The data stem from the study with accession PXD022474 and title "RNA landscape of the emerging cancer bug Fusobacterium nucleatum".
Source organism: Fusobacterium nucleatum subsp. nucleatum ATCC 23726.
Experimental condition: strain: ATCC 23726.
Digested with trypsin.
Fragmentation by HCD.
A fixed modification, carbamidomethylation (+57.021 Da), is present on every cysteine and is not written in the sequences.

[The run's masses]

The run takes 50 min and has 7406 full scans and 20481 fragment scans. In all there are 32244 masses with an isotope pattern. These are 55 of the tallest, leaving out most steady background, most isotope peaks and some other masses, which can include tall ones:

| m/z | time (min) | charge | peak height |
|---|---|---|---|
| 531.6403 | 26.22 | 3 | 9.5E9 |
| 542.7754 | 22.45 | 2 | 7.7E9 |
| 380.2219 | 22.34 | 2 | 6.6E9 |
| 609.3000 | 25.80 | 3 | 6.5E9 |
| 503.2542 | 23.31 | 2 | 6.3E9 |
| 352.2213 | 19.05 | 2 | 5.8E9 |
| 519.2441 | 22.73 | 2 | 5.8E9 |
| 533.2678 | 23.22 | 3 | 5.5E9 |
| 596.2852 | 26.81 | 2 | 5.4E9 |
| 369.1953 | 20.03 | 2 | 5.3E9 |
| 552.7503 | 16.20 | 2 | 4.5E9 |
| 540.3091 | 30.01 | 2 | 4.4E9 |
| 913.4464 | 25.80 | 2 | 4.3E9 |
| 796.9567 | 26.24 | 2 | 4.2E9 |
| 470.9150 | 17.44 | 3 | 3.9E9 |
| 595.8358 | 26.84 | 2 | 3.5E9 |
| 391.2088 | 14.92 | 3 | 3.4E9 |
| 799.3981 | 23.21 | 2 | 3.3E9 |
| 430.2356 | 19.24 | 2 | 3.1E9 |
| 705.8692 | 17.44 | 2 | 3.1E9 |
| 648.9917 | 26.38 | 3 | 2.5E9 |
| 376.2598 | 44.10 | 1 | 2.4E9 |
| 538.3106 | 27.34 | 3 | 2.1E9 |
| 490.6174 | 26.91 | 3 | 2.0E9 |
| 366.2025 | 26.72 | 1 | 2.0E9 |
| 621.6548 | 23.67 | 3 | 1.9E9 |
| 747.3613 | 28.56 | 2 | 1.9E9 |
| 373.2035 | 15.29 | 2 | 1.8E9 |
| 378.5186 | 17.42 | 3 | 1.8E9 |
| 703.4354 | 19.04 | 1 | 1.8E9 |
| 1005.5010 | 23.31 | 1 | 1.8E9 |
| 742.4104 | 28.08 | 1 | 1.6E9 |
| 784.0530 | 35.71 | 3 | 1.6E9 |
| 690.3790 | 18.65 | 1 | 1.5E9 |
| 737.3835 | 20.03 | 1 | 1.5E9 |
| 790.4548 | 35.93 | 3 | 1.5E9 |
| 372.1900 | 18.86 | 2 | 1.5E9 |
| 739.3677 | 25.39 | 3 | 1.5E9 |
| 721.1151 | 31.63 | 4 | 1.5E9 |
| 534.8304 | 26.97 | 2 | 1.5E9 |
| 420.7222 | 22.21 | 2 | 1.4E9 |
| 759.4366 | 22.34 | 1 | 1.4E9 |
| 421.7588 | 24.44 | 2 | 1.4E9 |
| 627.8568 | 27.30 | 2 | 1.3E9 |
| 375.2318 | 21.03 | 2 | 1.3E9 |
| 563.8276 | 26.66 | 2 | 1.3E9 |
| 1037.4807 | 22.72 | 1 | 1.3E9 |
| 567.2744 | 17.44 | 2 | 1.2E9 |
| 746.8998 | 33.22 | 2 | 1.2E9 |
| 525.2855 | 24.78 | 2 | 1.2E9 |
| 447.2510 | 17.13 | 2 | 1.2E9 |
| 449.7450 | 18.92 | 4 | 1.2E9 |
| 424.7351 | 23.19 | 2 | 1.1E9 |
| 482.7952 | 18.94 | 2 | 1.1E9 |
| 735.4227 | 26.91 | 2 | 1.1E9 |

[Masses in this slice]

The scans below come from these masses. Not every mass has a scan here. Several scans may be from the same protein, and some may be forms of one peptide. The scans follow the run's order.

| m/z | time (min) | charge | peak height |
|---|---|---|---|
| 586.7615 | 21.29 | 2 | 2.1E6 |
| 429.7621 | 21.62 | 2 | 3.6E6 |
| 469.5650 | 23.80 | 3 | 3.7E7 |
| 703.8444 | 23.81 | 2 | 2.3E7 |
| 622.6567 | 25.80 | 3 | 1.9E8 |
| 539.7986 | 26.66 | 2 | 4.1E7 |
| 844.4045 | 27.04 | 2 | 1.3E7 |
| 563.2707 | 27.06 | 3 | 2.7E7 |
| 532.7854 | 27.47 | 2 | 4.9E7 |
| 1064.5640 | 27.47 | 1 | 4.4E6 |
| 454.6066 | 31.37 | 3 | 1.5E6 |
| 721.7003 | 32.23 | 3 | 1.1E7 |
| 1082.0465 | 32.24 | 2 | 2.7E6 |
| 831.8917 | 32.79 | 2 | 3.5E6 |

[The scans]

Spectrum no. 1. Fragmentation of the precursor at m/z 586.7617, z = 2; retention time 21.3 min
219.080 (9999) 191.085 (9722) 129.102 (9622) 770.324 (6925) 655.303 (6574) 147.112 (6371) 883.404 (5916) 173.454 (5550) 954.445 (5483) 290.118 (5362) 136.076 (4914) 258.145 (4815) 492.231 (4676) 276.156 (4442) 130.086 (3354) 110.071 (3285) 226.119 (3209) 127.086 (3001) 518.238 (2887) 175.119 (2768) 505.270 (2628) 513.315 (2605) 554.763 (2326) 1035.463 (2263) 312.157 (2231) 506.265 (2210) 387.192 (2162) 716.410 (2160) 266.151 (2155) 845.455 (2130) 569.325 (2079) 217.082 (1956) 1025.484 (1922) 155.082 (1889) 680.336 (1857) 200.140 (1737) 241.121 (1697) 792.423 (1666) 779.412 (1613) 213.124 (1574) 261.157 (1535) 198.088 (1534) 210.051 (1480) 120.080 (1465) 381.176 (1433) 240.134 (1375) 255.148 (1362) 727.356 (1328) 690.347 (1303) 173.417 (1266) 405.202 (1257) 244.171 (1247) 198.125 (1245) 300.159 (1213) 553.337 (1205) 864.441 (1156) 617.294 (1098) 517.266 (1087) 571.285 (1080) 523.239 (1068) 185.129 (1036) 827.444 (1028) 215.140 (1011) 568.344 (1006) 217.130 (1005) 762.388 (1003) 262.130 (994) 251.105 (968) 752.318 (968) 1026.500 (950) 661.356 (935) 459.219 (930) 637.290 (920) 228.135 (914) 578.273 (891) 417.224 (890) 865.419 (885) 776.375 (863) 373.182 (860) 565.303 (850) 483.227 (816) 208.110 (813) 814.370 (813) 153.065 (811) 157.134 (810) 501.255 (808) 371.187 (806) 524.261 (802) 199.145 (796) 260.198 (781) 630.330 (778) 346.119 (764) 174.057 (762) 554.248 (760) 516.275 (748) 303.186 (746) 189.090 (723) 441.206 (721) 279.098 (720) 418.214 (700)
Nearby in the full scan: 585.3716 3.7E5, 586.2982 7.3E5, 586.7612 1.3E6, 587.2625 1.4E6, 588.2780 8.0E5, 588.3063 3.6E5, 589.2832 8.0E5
Proposed peptide: M[+15.9949]AALDYSEEK (near certain)
Annotated peaks:
- 147.112: y1 +K
- 276.156: y2 +E
- 405.202: y3 +E
- 492.231: y4 +S
- 655.303: y5 +Y
- 770.324: y6 +D
- 883.404: y7 +L
- 954.445: y8 +A
- 1025.484: y9 +A
- 219.080: b2 +M[+15.9949]A
- 290.118: b3 +A
- 518.238: b5 +LD
- 129.102: y1-H2O
- 130.086: y1-NH3
- 258.145: y2-H2O
- 387.192: y3-H2O
- 637.290: y5-H2O
- 752.318: y6-H2O
- 155.082: b2-CH4SO
- 226.119: b3-CH4SO
- 617.294: b6-CH4SO
- 191.085: a2
- 554.763: precursor-CH4SO^2
- 157.134: internal AL-CO
- 185.129: internal AL
- 189.090: internal SE-CO
- 217.082: internal SE
- 251.105: internal YS
- 279.098: internal DY
- 300.159: internal ALD
- 136.076: immonium Y

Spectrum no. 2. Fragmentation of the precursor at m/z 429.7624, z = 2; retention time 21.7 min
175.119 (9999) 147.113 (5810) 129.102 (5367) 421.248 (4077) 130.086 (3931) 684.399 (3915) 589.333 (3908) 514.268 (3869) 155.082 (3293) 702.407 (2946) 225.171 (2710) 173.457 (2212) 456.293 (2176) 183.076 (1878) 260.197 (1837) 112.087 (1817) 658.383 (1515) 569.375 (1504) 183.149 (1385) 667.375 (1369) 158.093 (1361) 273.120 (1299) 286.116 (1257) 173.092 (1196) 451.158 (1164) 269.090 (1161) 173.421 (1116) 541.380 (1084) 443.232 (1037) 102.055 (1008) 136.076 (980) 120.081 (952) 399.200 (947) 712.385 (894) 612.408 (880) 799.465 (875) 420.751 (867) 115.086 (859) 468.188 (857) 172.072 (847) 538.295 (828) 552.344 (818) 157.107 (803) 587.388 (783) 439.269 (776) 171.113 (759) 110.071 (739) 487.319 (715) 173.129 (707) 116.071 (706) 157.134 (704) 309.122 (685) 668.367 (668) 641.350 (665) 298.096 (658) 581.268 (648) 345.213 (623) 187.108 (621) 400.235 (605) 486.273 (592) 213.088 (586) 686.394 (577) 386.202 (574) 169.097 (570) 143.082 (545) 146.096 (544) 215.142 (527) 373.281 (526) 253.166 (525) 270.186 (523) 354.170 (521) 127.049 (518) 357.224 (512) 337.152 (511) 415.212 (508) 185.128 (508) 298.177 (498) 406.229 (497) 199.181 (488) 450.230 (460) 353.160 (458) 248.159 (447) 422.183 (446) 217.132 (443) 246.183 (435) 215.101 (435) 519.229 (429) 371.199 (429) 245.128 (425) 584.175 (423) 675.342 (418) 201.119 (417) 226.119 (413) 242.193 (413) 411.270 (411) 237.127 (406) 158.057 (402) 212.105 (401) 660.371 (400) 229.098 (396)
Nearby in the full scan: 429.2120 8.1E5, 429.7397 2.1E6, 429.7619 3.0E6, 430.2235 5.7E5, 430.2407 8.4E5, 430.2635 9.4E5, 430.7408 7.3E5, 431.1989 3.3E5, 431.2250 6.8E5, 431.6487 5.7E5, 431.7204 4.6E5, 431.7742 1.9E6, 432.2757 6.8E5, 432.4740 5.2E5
Proposed peptide: RISVLDR (near certain)
Annotated peaks:
- 175.119: y1 +R
- 589.333: y5
- 702.407: y6 +I
- 357.224: b3 +RIS
- 456.293: b4 +V
- 569.375: b5 +L
- 684.399: b6 +D
- 157.107: y1-H2O
- 158.093: y1-NH3
- 273.120: y2-NH3
- 386.202: y3-NH3
- 253.166: b2-NH3
- 439.269: b4-NH3
- 552.344: b5-NH3
- 667.375: b6-NH3
- 242.193: a2
- 541.380: a5
- 420.751: precursor-H2O^2
- 421.248: precursor-NH3^2
- 112.087: immonium R-NH3

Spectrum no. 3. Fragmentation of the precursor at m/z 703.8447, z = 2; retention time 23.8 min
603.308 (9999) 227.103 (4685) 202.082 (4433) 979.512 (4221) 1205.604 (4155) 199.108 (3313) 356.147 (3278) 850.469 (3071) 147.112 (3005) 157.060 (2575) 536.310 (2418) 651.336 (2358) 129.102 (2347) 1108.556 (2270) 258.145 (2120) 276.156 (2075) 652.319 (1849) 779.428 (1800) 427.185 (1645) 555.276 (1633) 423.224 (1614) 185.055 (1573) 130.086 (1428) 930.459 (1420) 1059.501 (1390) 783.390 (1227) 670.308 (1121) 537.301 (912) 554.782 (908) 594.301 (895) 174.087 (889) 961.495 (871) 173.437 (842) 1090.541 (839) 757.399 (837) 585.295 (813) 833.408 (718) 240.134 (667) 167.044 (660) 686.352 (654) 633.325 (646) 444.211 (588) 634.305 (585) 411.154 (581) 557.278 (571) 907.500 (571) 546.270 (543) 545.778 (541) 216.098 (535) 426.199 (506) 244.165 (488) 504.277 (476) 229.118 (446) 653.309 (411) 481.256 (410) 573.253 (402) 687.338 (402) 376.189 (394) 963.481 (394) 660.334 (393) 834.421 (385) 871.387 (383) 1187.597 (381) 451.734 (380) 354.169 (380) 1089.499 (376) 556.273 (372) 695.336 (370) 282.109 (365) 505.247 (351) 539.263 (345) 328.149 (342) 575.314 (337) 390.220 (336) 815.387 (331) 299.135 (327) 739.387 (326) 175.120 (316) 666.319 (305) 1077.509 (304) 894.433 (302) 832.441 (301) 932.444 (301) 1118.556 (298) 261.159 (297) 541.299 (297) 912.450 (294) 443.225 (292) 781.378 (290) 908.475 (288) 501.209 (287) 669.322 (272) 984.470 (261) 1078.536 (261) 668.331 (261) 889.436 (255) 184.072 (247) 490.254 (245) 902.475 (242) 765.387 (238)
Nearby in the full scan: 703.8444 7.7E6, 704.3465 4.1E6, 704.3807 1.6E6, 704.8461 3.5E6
Proposed peptide: SNPEEAKDLFEK (near certain)
Annotated peaks:
- 147.112: y1 +K
- 276.156: y2 +E
- 423.224: y3 +F
- 536.310: y4 +L
- 651.336: y5 +D
- 779.428: y6 +K
- 390.220: y6^2
- 850.469: y7 +A
- 979.512: y8 +E
- 490.254: y8^2
- 1108.556: y9 +E
- 554.782: y9^2
- 1205.604: y10 +P
- 603.308: y10^2
- 660.334: y11^2 +N
- 202.082: b2 +SN
- 299.135: b3 +P
- 871.387: b8
- 984.470: b9 +L
- 129.102: y1-H2O
- 130.086: y1-NH3
- 258.145: y2-H2O
- 633.325: y5-H2O
- 634.305: y5-NH3
- 961.495: y8-H2O
- 481.256: y8-H2O^2
- 1090.541: y9-H2O
- 545.778: y9-H2O^2
- 546.270: y9-NH3^2
- 1187.597: y10-H2O
- 594.301: y10-H2O^2
- 184.072: b2-H2O
- 185.055: b2-NH3
- 282.109: b3-NH3
- 411.154: b4-NH3
- 427.185: b8-H2O^2
- 174.087: a2
- 695.336: precursor-NH3^2
- 199.108: internal PE-CO
- 227.103: internal PE
- 229.118: internal DL
- 261.159: internal LF
- 356.147: internal PEE
- 376.189: internal DLF
- 444.211: internal EAKD
- 555.276: internal PEEAK
- 670.308: internal PEEAKD

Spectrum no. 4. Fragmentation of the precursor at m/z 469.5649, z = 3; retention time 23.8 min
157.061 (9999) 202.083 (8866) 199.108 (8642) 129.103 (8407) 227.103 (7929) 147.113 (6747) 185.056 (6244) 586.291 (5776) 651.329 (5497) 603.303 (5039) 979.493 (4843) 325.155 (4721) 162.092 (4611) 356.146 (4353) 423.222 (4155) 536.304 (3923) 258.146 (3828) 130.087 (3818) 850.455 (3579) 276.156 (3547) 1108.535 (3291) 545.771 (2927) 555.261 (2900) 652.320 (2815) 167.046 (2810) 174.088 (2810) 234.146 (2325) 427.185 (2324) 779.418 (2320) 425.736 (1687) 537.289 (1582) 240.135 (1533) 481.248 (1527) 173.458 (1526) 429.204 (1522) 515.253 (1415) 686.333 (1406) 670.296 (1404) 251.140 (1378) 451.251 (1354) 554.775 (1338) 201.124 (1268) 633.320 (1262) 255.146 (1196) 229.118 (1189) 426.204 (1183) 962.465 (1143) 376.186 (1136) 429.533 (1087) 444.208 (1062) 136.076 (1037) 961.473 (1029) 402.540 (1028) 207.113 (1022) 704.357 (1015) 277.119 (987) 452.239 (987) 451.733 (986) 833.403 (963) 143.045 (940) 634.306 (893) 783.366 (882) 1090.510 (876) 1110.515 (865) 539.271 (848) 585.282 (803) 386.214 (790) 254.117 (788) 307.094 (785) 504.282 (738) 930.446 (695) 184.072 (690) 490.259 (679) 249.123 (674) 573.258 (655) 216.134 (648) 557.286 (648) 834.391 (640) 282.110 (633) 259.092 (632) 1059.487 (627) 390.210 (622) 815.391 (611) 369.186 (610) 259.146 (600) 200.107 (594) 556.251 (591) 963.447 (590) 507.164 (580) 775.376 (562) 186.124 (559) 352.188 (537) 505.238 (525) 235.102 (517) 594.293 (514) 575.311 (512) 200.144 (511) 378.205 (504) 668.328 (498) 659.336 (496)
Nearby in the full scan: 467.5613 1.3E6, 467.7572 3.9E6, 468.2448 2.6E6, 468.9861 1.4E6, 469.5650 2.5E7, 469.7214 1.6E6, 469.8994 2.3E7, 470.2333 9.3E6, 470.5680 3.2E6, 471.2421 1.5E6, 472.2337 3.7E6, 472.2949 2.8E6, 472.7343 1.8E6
The same neutral mass as scan 3, at another charge and at about the same time. The peaks in common include that scan's y6, y6^2, y7, y8, y8^2, y9, y9^2 and y10^2.
Proposed peptide: SNPEEAKDLFEK (near certain)
Annotated peaks:
- 147.113: y1 +K
- 276.156: y2 +E
- 423.222: y3 +F
- 536.304: y4 +L
- 651.329: y5 +D
- 779.418: y6 +K
- 390.210: y6^2
- 850.455: y7 +A
- 425.736: y7^2
- 979.493: y8 +E
- 490.259: y8^2
- 1108.535: y9 +E
- 554.775: y9^2
- 603.303: y10^2 +P
- 402.540: y10^3
- 202.083: b2 +SN
- 129.103: y1-H2O
- 130.087: y1-NH3
- 258.146: y2-H2O
- 633.320: y5-H2O
- 634.306: y5-NH3
- 962.465: y8-NH3
- 481.248: y8-H2O^2
- 545.771: y9-H2O^2
- 594.293: y10-H2O^2
- 184.072: b2-H2O
- 185.056: b2-NH3
- 282.110: b3-NH3
- 427.185: b8-H2O^2
- 174.088: a2
- 199.108: internal PE-CO
- 201.124: internal DL-CO
- 227.103: internal PE
- 229.118: internal DL
- 249.123: internal FE-CO
- 259.092: internal EE
- 277.119: internal FE
- 356.146: internal PEE
- 376.186: internal DLF
- 444.208: internal EAKD
- 504.282: internal KDLF
- 670.296: internal PEEAKD

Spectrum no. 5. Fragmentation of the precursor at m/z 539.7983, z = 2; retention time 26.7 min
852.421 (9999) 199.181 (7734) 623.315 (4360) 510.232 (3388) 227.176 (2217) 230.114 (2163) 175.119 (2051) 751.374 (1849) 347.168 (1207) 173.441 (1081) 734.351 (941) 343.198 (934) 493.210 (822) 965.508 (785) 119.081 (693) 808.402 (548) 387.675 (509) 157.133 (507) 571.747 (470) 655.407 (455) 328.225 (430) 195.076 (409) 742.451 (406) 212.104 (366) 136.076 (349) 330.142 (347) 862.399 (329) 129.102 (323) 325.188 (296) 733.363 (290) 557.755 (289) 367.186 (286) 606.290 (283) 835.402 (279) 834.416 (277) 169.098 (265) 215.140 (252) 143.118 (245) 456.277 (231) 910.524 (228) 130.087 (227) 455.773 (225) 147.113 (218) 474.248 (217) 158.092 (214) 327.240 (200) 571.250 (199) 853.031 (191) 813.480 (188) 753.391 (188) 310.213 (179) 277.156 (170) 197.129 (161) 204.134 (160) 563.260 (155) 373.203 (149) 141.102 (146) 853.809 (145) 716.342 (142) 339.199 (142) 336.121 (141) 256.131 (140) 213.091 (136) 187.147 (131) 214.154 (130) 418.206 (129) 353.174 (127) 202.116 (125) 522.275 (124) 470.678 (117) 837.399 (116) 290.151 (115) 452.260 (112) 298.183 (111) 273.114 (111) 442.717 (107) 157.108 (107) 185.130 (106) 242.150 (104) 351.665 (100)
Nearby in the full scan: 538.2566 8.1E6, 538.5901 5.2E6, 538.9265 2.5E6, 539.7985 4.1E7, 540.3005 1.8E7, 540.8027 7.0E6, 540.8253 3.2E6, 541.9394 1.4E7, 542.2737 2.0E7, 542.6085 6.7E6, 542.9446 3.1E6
Proposed peptide: LITQLYGDR (near certain)
Annotated peaks:
- 175.119: y1 +R
- 347.168: y3 +GD
- 510.232: y4 +Y
- 623.315: y5 +L
- 751.374: y6 +Q
- 852.421: y7 +T
- 965.508: y8 +I
- 227.176: b2 +LI
- 328.225: b3 +T
- 157.108: y1-H2O
- 158.092: y1-NH3
- 330.142: y3-NH3
- 493.210: y4-NH3
- 606.290: y5-NH3
- 733.363: y6-H2O
- 734.351: y6-NH3
- 367.186: y6-H2O^2
- 834.416: y7-H2O
- 835.402: y7-NH3
- 418.206: y7-NH3^2
- 474.248: y8-H2O^2
- 310.213: b3-H2O
- 199.181: a2
- 197.129: internal IT-H2O
- 212.104: internal TQ-H2O
- 214.154: internal QL-CO
- 215.140: internal IT
- 230.114: internal TQ
- 242.150: internal QL
- 277.156: internal LY
- 325.188: internal ITQ-H2O
- 336.121: internal YGD
- 343.198: internal ITQ
- 136.076: immonium Y

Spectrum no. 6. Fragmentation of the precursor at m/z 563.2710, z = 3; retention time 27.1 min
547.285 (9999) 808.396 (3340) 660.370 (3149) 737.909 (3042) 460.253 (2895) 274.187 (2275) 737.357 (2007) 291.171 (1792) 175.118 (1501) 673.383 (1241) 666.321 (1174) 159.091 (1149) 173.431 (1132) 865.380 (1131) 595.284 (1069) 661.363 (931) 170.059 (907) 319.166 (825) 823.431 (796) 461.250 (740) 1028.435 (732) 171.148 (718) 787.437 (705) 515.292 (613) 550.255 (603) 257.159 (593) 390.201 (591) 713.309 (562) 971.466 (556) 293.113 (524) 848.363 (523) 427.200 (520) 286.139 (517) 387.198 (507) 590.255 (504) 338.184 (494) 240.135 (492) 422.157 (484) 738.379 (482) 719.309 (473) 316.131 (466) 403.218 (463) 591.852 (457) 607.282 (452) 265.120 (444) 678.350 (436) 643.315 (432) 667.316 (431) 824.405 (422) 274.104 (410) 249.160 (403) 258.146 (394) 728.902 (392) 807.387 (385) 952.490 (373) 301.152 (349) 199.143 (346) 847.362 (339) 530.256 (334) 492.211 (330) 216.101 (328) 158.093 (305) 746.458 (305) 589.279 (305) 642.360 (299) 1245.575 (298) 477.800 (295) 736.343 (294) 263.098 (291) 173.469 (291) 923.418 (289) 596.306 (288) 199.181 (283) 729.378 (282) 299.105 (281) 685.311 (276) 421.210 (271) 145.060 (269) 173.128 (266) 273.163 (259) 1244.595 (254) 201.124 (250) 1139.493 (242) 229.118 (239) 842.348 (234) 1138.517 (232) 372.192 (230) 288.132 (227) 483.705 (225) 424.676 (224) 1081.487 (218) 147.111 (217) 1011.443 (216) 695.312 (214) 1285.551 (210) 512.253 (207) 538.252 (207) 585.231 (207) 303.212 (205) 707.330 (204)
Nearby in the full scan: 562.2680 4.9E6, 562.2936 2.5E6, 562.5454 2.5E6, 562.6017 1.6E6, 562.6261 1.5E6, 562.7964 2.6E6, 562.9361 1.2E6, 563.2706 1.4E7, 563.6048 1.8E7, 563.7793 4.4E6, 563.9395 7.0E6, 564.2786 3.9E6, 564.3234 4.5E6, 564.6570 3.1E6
Proposed peptide: WEKYEEYLSGEVR (near certain)
Annotated peaks:
- 175.118: y1 +R
- 274.187: y2 +V
- 460.253: y4 +GE
- 547.285: y5 +S
- 660.370: y6 +L
- 823.431: y7 +Y
- 952.490: y8 +E
- 1244.595: y10 +YE
- 316.131: b2 +WE
- 607.282: b4 +KY
- 736.343: b5 +E
- 865.380: b6 +E
- 1028.435: b7 +Y
- 1285.551: b10 +LSG
- 158.093: y1-NH3
- 257.159: y2-NH3
- 530.256: y5-NH3
- 642.360: y6-H2O
- 403.218: y7-H2O^2
- 427.200: b3-NH3
- 589.279: b4-H2O
- 590.255: b4-NH3
- 719.309: b5-NH3
- 847.362: b6-H2O
- 424.676: b6-NH3^2
- 288.132: a2
- 145.060: internal SG
- 173.128: internal LS-CO
- 201.124: internal LS
- 229.118: internal EV
- 240.135: internal EK-H2O
- 258.146: internal EK
- 265.120: internal YE-CO
- 274.104: internal SGE
- 286.139: internal GEV
- 293.113: internal YE
- 421.210: internal EKY
- 422.157: internal YEE
- 550.255: internal EKYE
- 159.091: immonium W

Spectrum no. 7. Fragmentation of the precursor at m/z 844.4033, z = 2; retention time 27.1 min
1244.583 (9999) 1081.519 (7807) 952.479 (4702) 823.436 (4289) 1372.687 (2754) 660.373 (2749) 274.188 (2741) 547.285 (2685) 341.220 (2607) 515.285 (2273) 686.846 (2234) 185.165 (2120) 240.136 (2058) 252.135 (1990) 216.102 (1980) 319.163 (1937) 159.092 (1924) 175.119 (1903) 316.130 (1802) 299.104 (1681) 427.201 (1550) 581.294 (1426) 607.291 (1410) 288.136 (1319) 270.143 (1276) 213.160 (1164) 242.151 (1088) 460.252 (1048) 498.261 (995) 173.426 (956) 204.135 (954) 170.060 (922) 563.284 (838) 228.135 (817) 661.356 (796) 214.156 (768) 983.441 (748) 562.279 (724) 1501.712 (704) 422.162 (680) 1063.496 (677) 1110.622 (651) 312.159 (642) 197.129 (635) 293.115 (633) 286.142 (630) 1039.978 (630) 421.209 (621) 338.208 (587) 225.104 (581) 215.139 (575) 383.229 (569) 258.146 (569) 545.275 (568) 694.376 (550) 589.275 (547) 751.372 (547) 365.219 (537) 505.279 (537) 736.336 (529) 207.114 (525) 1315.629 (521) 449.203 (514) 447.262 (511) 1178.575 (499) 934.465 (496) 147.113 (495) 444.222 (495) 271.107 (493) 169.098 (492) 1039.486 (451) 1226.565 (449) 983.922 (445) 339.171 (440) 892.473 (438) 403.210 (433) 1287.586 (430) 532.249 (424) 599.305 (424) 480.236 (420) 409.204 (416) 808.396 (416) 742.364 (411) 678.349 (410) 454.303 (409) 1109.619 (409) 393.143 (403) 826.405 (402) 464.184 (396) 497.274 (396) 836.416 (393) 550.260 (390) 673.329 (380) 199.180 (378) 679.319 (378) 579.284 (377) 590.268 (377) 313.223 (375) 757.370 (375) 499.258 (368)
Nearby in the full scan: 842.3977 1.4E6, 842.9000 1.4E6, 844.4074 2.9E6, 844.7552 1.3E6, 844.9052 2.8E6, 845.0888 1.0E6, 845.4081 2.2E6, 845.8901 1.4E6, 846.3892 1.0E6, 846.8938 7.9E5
The same neutral mass as scan 6, at another charge and at about the same time. The peaks in common include that scan's y1, y2, y4, y5, y6, y7, y8 and y10.
Proposed peptide: WEKYEEYLSGEVR (near certain)
Annotated peaks:
- 175.119: y1 +R
- 274.188: y2 +V
- 460.252: y4 +GE
- 547.285: y5 +S
- 660.373: y6 +L
- 823.436: y7 +Y
- 952.479: y8 +E
- 1081.519: y9 +E
- 1244.583: y10 +Y
- 1372.687: y11 +K
- 686.846: y11^2
- 1501.712: y12 +E
- 751.372: y12^2
- 316.130: b2 +WE
- 444.222: b3 +K
- 607.291: b4 +Y
- 736.336: b5 +E
- 403.210: y7-H2O^2
- 934.465: y8-H2O
- 1063.496: y9-H2O
- 1226.565: y10-H2O
- 742.364: y12-H2O^2
- 427.201: b3-NH3
- 589.275: b4-H2O
- 590.268: b4-NH3
- 288.136: a2
- 240.136: internal EK-H2O
- 258.146: internal EK
- 286.142: internal GEV
- 293.115: internal YE
- 421.209: internal EKY
- 159.092: immonium W

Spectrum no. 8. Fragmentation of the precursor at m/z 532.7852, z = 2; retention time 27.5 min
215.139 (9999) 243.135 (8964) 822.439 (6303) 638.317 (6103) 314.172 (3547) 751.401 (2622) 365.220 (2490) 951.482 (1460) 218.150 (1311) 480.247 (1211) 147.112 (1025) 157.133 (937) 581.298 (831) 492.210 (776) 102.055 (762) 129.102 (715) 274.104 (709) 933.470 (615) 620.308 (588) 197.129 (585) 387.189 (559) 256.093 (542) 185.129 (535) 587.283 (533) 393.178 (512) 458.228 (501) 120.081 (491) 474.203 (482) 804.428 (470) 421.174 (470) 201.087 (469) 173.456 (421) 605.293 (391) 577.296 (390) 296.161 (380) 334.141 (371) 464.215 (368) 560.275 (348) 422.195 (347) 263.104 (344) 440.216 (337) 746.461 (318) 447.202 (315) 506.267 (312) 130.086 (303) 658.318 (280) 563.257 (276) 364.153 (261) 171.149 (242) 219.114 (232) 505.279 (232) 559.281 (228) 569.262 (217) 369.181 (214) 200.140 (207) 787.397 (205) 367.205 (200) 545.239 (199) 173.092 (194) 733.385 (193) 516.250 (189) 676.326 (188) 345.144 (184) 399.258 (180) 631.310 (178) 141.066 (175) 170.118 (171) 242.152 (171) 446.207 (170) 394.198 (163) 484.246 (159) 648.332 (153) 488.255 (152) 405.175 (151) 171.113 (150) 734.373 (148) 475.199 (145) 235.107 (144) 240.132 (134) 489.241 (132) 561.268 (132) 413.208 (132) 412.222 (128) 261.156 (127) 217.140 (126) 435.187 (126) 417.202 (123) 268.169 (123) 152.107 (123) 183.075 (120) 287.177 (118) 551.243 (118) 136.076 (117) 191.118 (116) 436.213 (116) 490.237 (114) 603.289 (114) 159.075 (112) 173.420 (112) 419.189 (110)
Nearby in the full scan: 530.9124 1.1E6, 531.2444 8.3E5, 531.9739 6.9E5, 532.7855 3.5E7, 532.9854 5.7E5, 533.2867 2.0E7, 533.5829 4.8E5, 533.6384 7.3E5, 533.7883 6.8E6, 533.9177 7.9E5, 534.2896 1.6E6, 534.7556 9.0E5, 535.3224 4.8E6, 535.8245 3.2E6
Proposed peptide: LEALGTDFAK (near certain)
Annotated peaks:
- 147.112: y1 +K
- 218.150: y2 +A
- 365.220: y3 +F
- 480.247: y4 +D
- 581.298: y5 +T
- 638.317: y6 +G
- 751.401: y7 +L
- 822.439: y8 +A
- 951.482: y9 +E
- 243.135: b2 +LE
- 314.172: b3 +A
- 129.102: y1-H2O
- 130.086: y1-NH3
- 200.140: y2-H2O
- 620.308: y6-H2O
- 733.385: y7-H2O
- 734.373: y7-NH3
- 804.428: y8-H2O
- 933.470: y9-H2O
- 296.161: b3-H2O
- 215.139: a2
- 157.133: internal AL-CO
- 171.113: internal LG
- 173.092: internal EA-CO
- 185.129: internal AL
- 191.118: internal FA-CO
- 201.087: internal EA
- 219.114: internal FA
- 235.107: internal DF-CO
- 242.152: internal ALG
- 256.093: internal GTD-H2O
- 263.104: internal DF
- 274.104: internal GTD
- 334.141: internal DFA
- 364.153: internal TDF
- 387.189: internal LGTD
- 421.174: internal GTDF
- 435.187: internal TDFA
- 102.055: immonium E
- 120.081: immonium F

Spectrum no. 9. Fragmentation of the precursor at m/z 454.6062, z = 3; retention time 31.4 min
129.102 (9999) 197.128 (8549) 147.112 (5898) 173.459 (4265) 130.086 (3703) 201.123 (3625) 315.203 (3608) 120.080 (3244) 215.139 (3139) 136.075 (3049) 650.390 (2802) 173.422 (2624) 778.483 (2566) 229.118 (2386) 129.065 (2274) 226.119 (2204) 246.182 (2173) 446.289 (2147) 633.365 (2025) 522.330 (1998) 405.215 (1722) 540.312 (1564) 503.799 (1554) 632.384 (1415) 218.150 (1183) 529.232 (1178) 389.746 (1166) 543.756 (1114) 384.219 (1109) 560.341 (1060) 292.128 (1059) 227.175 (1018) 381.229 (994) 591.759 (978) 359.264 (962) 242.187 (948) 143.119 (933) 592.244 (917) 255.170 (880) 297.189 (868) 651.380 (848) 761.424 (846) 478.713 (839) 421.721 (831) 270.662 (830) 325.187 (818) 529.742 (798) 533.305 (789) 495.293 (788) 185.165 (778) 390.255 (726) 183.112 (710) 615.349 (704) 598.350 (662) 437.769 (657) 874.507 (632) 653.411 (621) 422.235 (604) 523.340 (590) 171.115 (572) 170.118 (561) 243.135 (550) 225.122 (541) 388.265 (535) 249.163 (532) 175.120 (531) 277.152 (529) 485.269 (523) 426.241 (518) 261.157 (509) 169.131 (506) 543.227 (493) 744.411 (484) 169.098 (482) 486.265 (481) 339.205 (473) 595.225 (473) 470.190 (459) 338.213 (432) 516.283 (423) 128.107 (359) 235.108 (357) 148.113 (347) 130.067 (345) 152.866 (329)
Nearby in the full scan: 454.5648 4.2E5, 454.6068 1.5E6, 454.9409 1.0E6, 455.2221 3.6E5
Proposed peptide: EILDLKQYLVK (near certain)
Annotated peaks:
- 147.112: y1 +K
- 246.182: y2 +V
- 359.264: y3 +L
- 522.330: y4 +Y
- 650.390: y5 +Q
- 778.483: y6 +K
- 389.746: y6^2
- 446.289: y7^2 +L
- 503.799: y8^2 +D
- 560.341: y9^2 +L
- 243.135: b2 +EI
- 129.102: y1-H2O
- 130.086: y1-NH3
- 633.365: y5-NH3
- 381.229: y6-NH3^2
- 437.769: y7-NH3^2
- 495.293: y8-NH3^2
- 225.122: b2-H2O
- 338.213: b3-H2O
- 215.139: a2
- 405.215: internal QYL
- 485.269: internal DLKQ
- 533.305: internal LKQY
- 136.075: immonium Y

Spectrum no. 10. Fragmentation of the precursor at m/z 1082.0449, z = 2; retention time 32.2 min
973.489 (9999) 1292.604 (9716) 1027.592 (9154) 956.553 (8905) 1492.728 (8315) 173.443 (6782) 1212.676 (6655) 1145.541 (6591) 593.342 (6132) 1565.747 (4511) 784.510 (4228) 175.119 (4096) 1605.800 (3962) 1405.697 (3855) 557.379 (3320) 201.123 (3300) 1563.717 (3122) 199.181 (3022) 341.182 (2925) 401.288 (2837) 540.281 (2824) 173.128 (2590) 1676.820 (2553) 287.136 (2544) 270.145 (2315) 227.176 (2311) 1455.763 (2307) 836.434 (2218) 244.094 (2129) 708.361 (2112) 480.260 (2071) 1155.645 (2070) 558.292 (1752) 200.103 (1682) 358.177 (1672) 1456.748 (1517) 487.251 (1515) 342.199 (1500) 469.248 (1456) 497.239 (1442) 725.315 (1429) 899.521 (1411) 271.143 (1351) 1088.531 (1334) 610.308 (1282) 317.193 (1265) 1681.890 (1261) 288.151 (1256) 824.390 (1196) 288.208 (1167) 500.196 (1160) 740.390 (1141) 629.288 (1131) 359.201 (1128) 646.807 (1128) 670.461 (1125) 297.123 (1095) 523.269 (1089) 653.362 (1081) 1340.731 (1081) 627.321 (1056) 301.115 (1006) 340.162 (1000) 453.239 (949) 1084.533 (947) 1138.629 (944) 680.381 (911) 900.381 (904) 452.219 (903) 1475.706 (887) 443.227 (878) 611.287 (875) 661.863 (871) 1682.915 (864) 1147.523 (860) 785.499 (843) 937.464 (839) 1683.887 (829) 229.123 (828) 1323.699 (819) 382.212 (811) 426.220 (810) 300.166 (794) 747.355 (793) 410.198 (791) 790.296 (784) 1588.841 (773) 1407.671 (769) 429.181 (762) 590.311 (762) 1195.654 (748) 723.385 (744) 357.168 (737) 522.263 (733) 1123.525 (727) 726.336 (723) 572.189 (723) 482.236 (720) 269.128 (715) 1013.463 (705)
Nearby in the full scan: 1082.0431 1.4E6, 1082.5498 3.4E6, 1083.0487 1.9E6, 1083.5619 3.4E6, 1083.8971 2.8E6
Proposed peptide: SLSAQALSIFGDHQDIYAAR (near certain)
Annotated peaks:
- 175.119: y1 +R
- 317.193: y3 +AA
- 480.260: y4 +Y
- 593.342: y5 +I
- 708.361: y6 +D
- 836.434: y7 +Q
- 973.489: y8 +H
- 1088.531: y9 +D
- 1145.541: y10 +G
- 1292.604: y11 +F
- 646.807: y11^2
- 1405.697: y12 +I
- 1492.728: y13 +S
- 1605.800: y14 +L
- 1676.820: y15 +A
- 201.123: b2 +SL
- 288.151: b3 +S
- 487.251: b5 +AQ
- 558.292: b6 +A
- 300.166: y3-NH3
- 1475.706: y13-NH3
- 270.145: b3-H2O
- 341.182: b4-H2O
- 469.248: b5-H2O
- 540.281: b6-H2O
- 653.362: b7-H2O
- 740.390: b8-H2O
- 173.128: a2
- 200.103: internal AQ
- 244.094: internal QD
- 287.136: internal SAQ

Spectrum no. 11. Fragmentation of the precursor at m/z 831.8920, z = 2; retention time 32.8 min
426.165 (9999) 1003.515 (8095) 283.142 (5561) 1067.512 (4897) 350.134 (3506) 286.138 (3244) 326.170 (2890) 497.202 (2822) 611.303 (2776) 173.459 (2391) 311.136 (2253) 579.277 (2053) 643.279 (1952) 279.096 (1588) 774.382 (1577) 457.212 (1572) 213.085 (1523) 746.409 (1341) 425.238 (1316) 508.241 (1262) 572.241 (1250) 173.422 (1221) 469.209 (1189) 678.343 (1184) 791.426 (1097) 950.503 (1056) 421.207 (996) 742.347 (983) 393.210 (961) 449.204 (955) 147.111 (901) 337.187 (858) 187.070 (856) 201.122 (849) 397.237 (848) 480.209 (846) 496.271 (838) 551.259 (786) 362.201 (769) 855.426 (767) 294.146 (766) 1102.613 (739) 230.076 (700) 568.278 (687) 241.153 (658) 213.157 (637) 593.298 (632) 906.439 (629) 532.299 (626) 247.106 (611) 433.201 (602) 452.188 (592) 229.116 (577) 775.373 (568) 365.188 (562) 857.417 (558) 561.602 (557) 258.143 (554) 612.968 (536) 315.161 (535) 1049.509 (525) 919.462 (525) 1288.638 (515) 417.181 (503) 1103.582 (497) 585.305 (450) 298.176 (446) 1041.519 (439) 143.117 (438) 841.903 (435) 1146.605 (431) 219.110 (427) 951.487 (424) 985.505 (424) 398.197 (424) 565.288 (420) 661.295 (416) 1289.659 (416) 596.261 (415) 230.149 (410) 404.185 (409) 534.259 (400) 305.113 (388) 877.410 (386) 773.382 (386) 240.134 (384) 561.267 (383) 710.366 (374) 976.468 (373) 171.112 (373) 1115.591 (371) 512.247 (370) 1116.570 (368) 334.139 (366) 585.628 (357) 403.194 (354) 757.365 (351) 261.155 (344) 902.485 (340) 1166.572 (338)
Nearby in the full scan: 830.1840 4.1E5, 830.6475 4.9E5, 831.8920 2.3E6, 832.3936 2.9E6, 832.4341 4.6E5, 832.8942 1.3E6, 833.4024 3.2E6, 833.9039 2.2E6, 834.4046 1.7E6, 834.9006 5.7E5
Proposed peptide: FYDAVPDIVADYM[+15.9949]K (near certain)
Annotated peaks:
- 147.111: y1 +K
- 294.146: y2 +M[+15.9949]
- 457.212: y3 +Y
- 572.241: y4 +D
- 643.279: y5 +A
- 742.347: y6 +V
- 855.426: y7 +I
- 1067.512: y9 +PD
- 534.259: y9^2
- 1166.572: y10 +V
- 311.136: b2 +FY
- 426.165: b3 +D
- 497.202: b4 +A
- 596.261: b5 +V
- 230.149: y2-CH4SO
- 393.210: y3-CH4SO
- 508.241: y4-CH4SO
- 579.277: y5-CH4SO
- 678.343: y6-CH4SO
- 791.426: y7-CH4SO
- 1049.509: y9-H2O
- 1288.638: y12-CH4SO
- 283.142: a2
- 469.209: a4
- 568.278: a5
- 286.138: internal DAV
- 326.170: internal PDI
- 350.134: internal YDA
- 425.238: internal VPDI
- 449.204: internal YDAV
- 611.303: internal PDIVAD

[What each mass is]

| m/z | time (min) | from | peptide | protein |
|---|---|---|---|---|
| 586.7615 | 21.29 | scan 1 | M[+15.9949]AALDYSEEK | nifJ |
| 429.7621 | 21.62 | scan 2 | RISVLDR | nifJ |
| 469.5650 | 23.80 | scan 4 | SNPEEAKDLFEK | nifJ |
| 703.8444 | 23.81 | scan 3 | SNPEEAKDLFEK | nifJ |
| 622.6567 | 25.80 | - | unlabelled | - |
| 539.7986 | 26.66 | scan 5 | LITQLYGDR | nifJ |
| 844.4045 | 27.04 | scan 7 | WEKYEEYLSGEVR | nifJ |
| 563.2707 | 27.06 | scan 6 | WEKYEEYLSGEVR | nifJ |
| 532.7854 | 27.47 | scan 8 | LEALGTDFAK | nifJ |
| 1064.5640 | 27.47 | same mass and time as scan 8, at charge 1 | LEALGTDFAK | nifJ |
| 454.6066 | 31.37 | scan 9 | EILDLKQYLVK | nifJ |
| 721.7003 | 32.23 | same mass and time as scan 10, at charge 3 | SLSAQALSIFGDHQDIYAAR | nifJ |
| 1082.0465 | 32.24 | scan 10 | SLSAQALSIFGDHQDIYAAR | nifJ |
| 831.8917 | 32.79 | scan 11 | FYDAVPDIVADYM[+15.9949]K | nifJ |

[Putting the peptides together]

- Scans 1, 2, 3, 4, 5, 6, 7, 8, 9, 10 and 11: 9 peptides of Pyruvate synthase (nifJ, D5RD18). These scans cover residues 115-134, 235-248, 323-329, 833-841, 943-963, 1131-1143, 1150-1161 and 1176-1185 of its 1188 residues.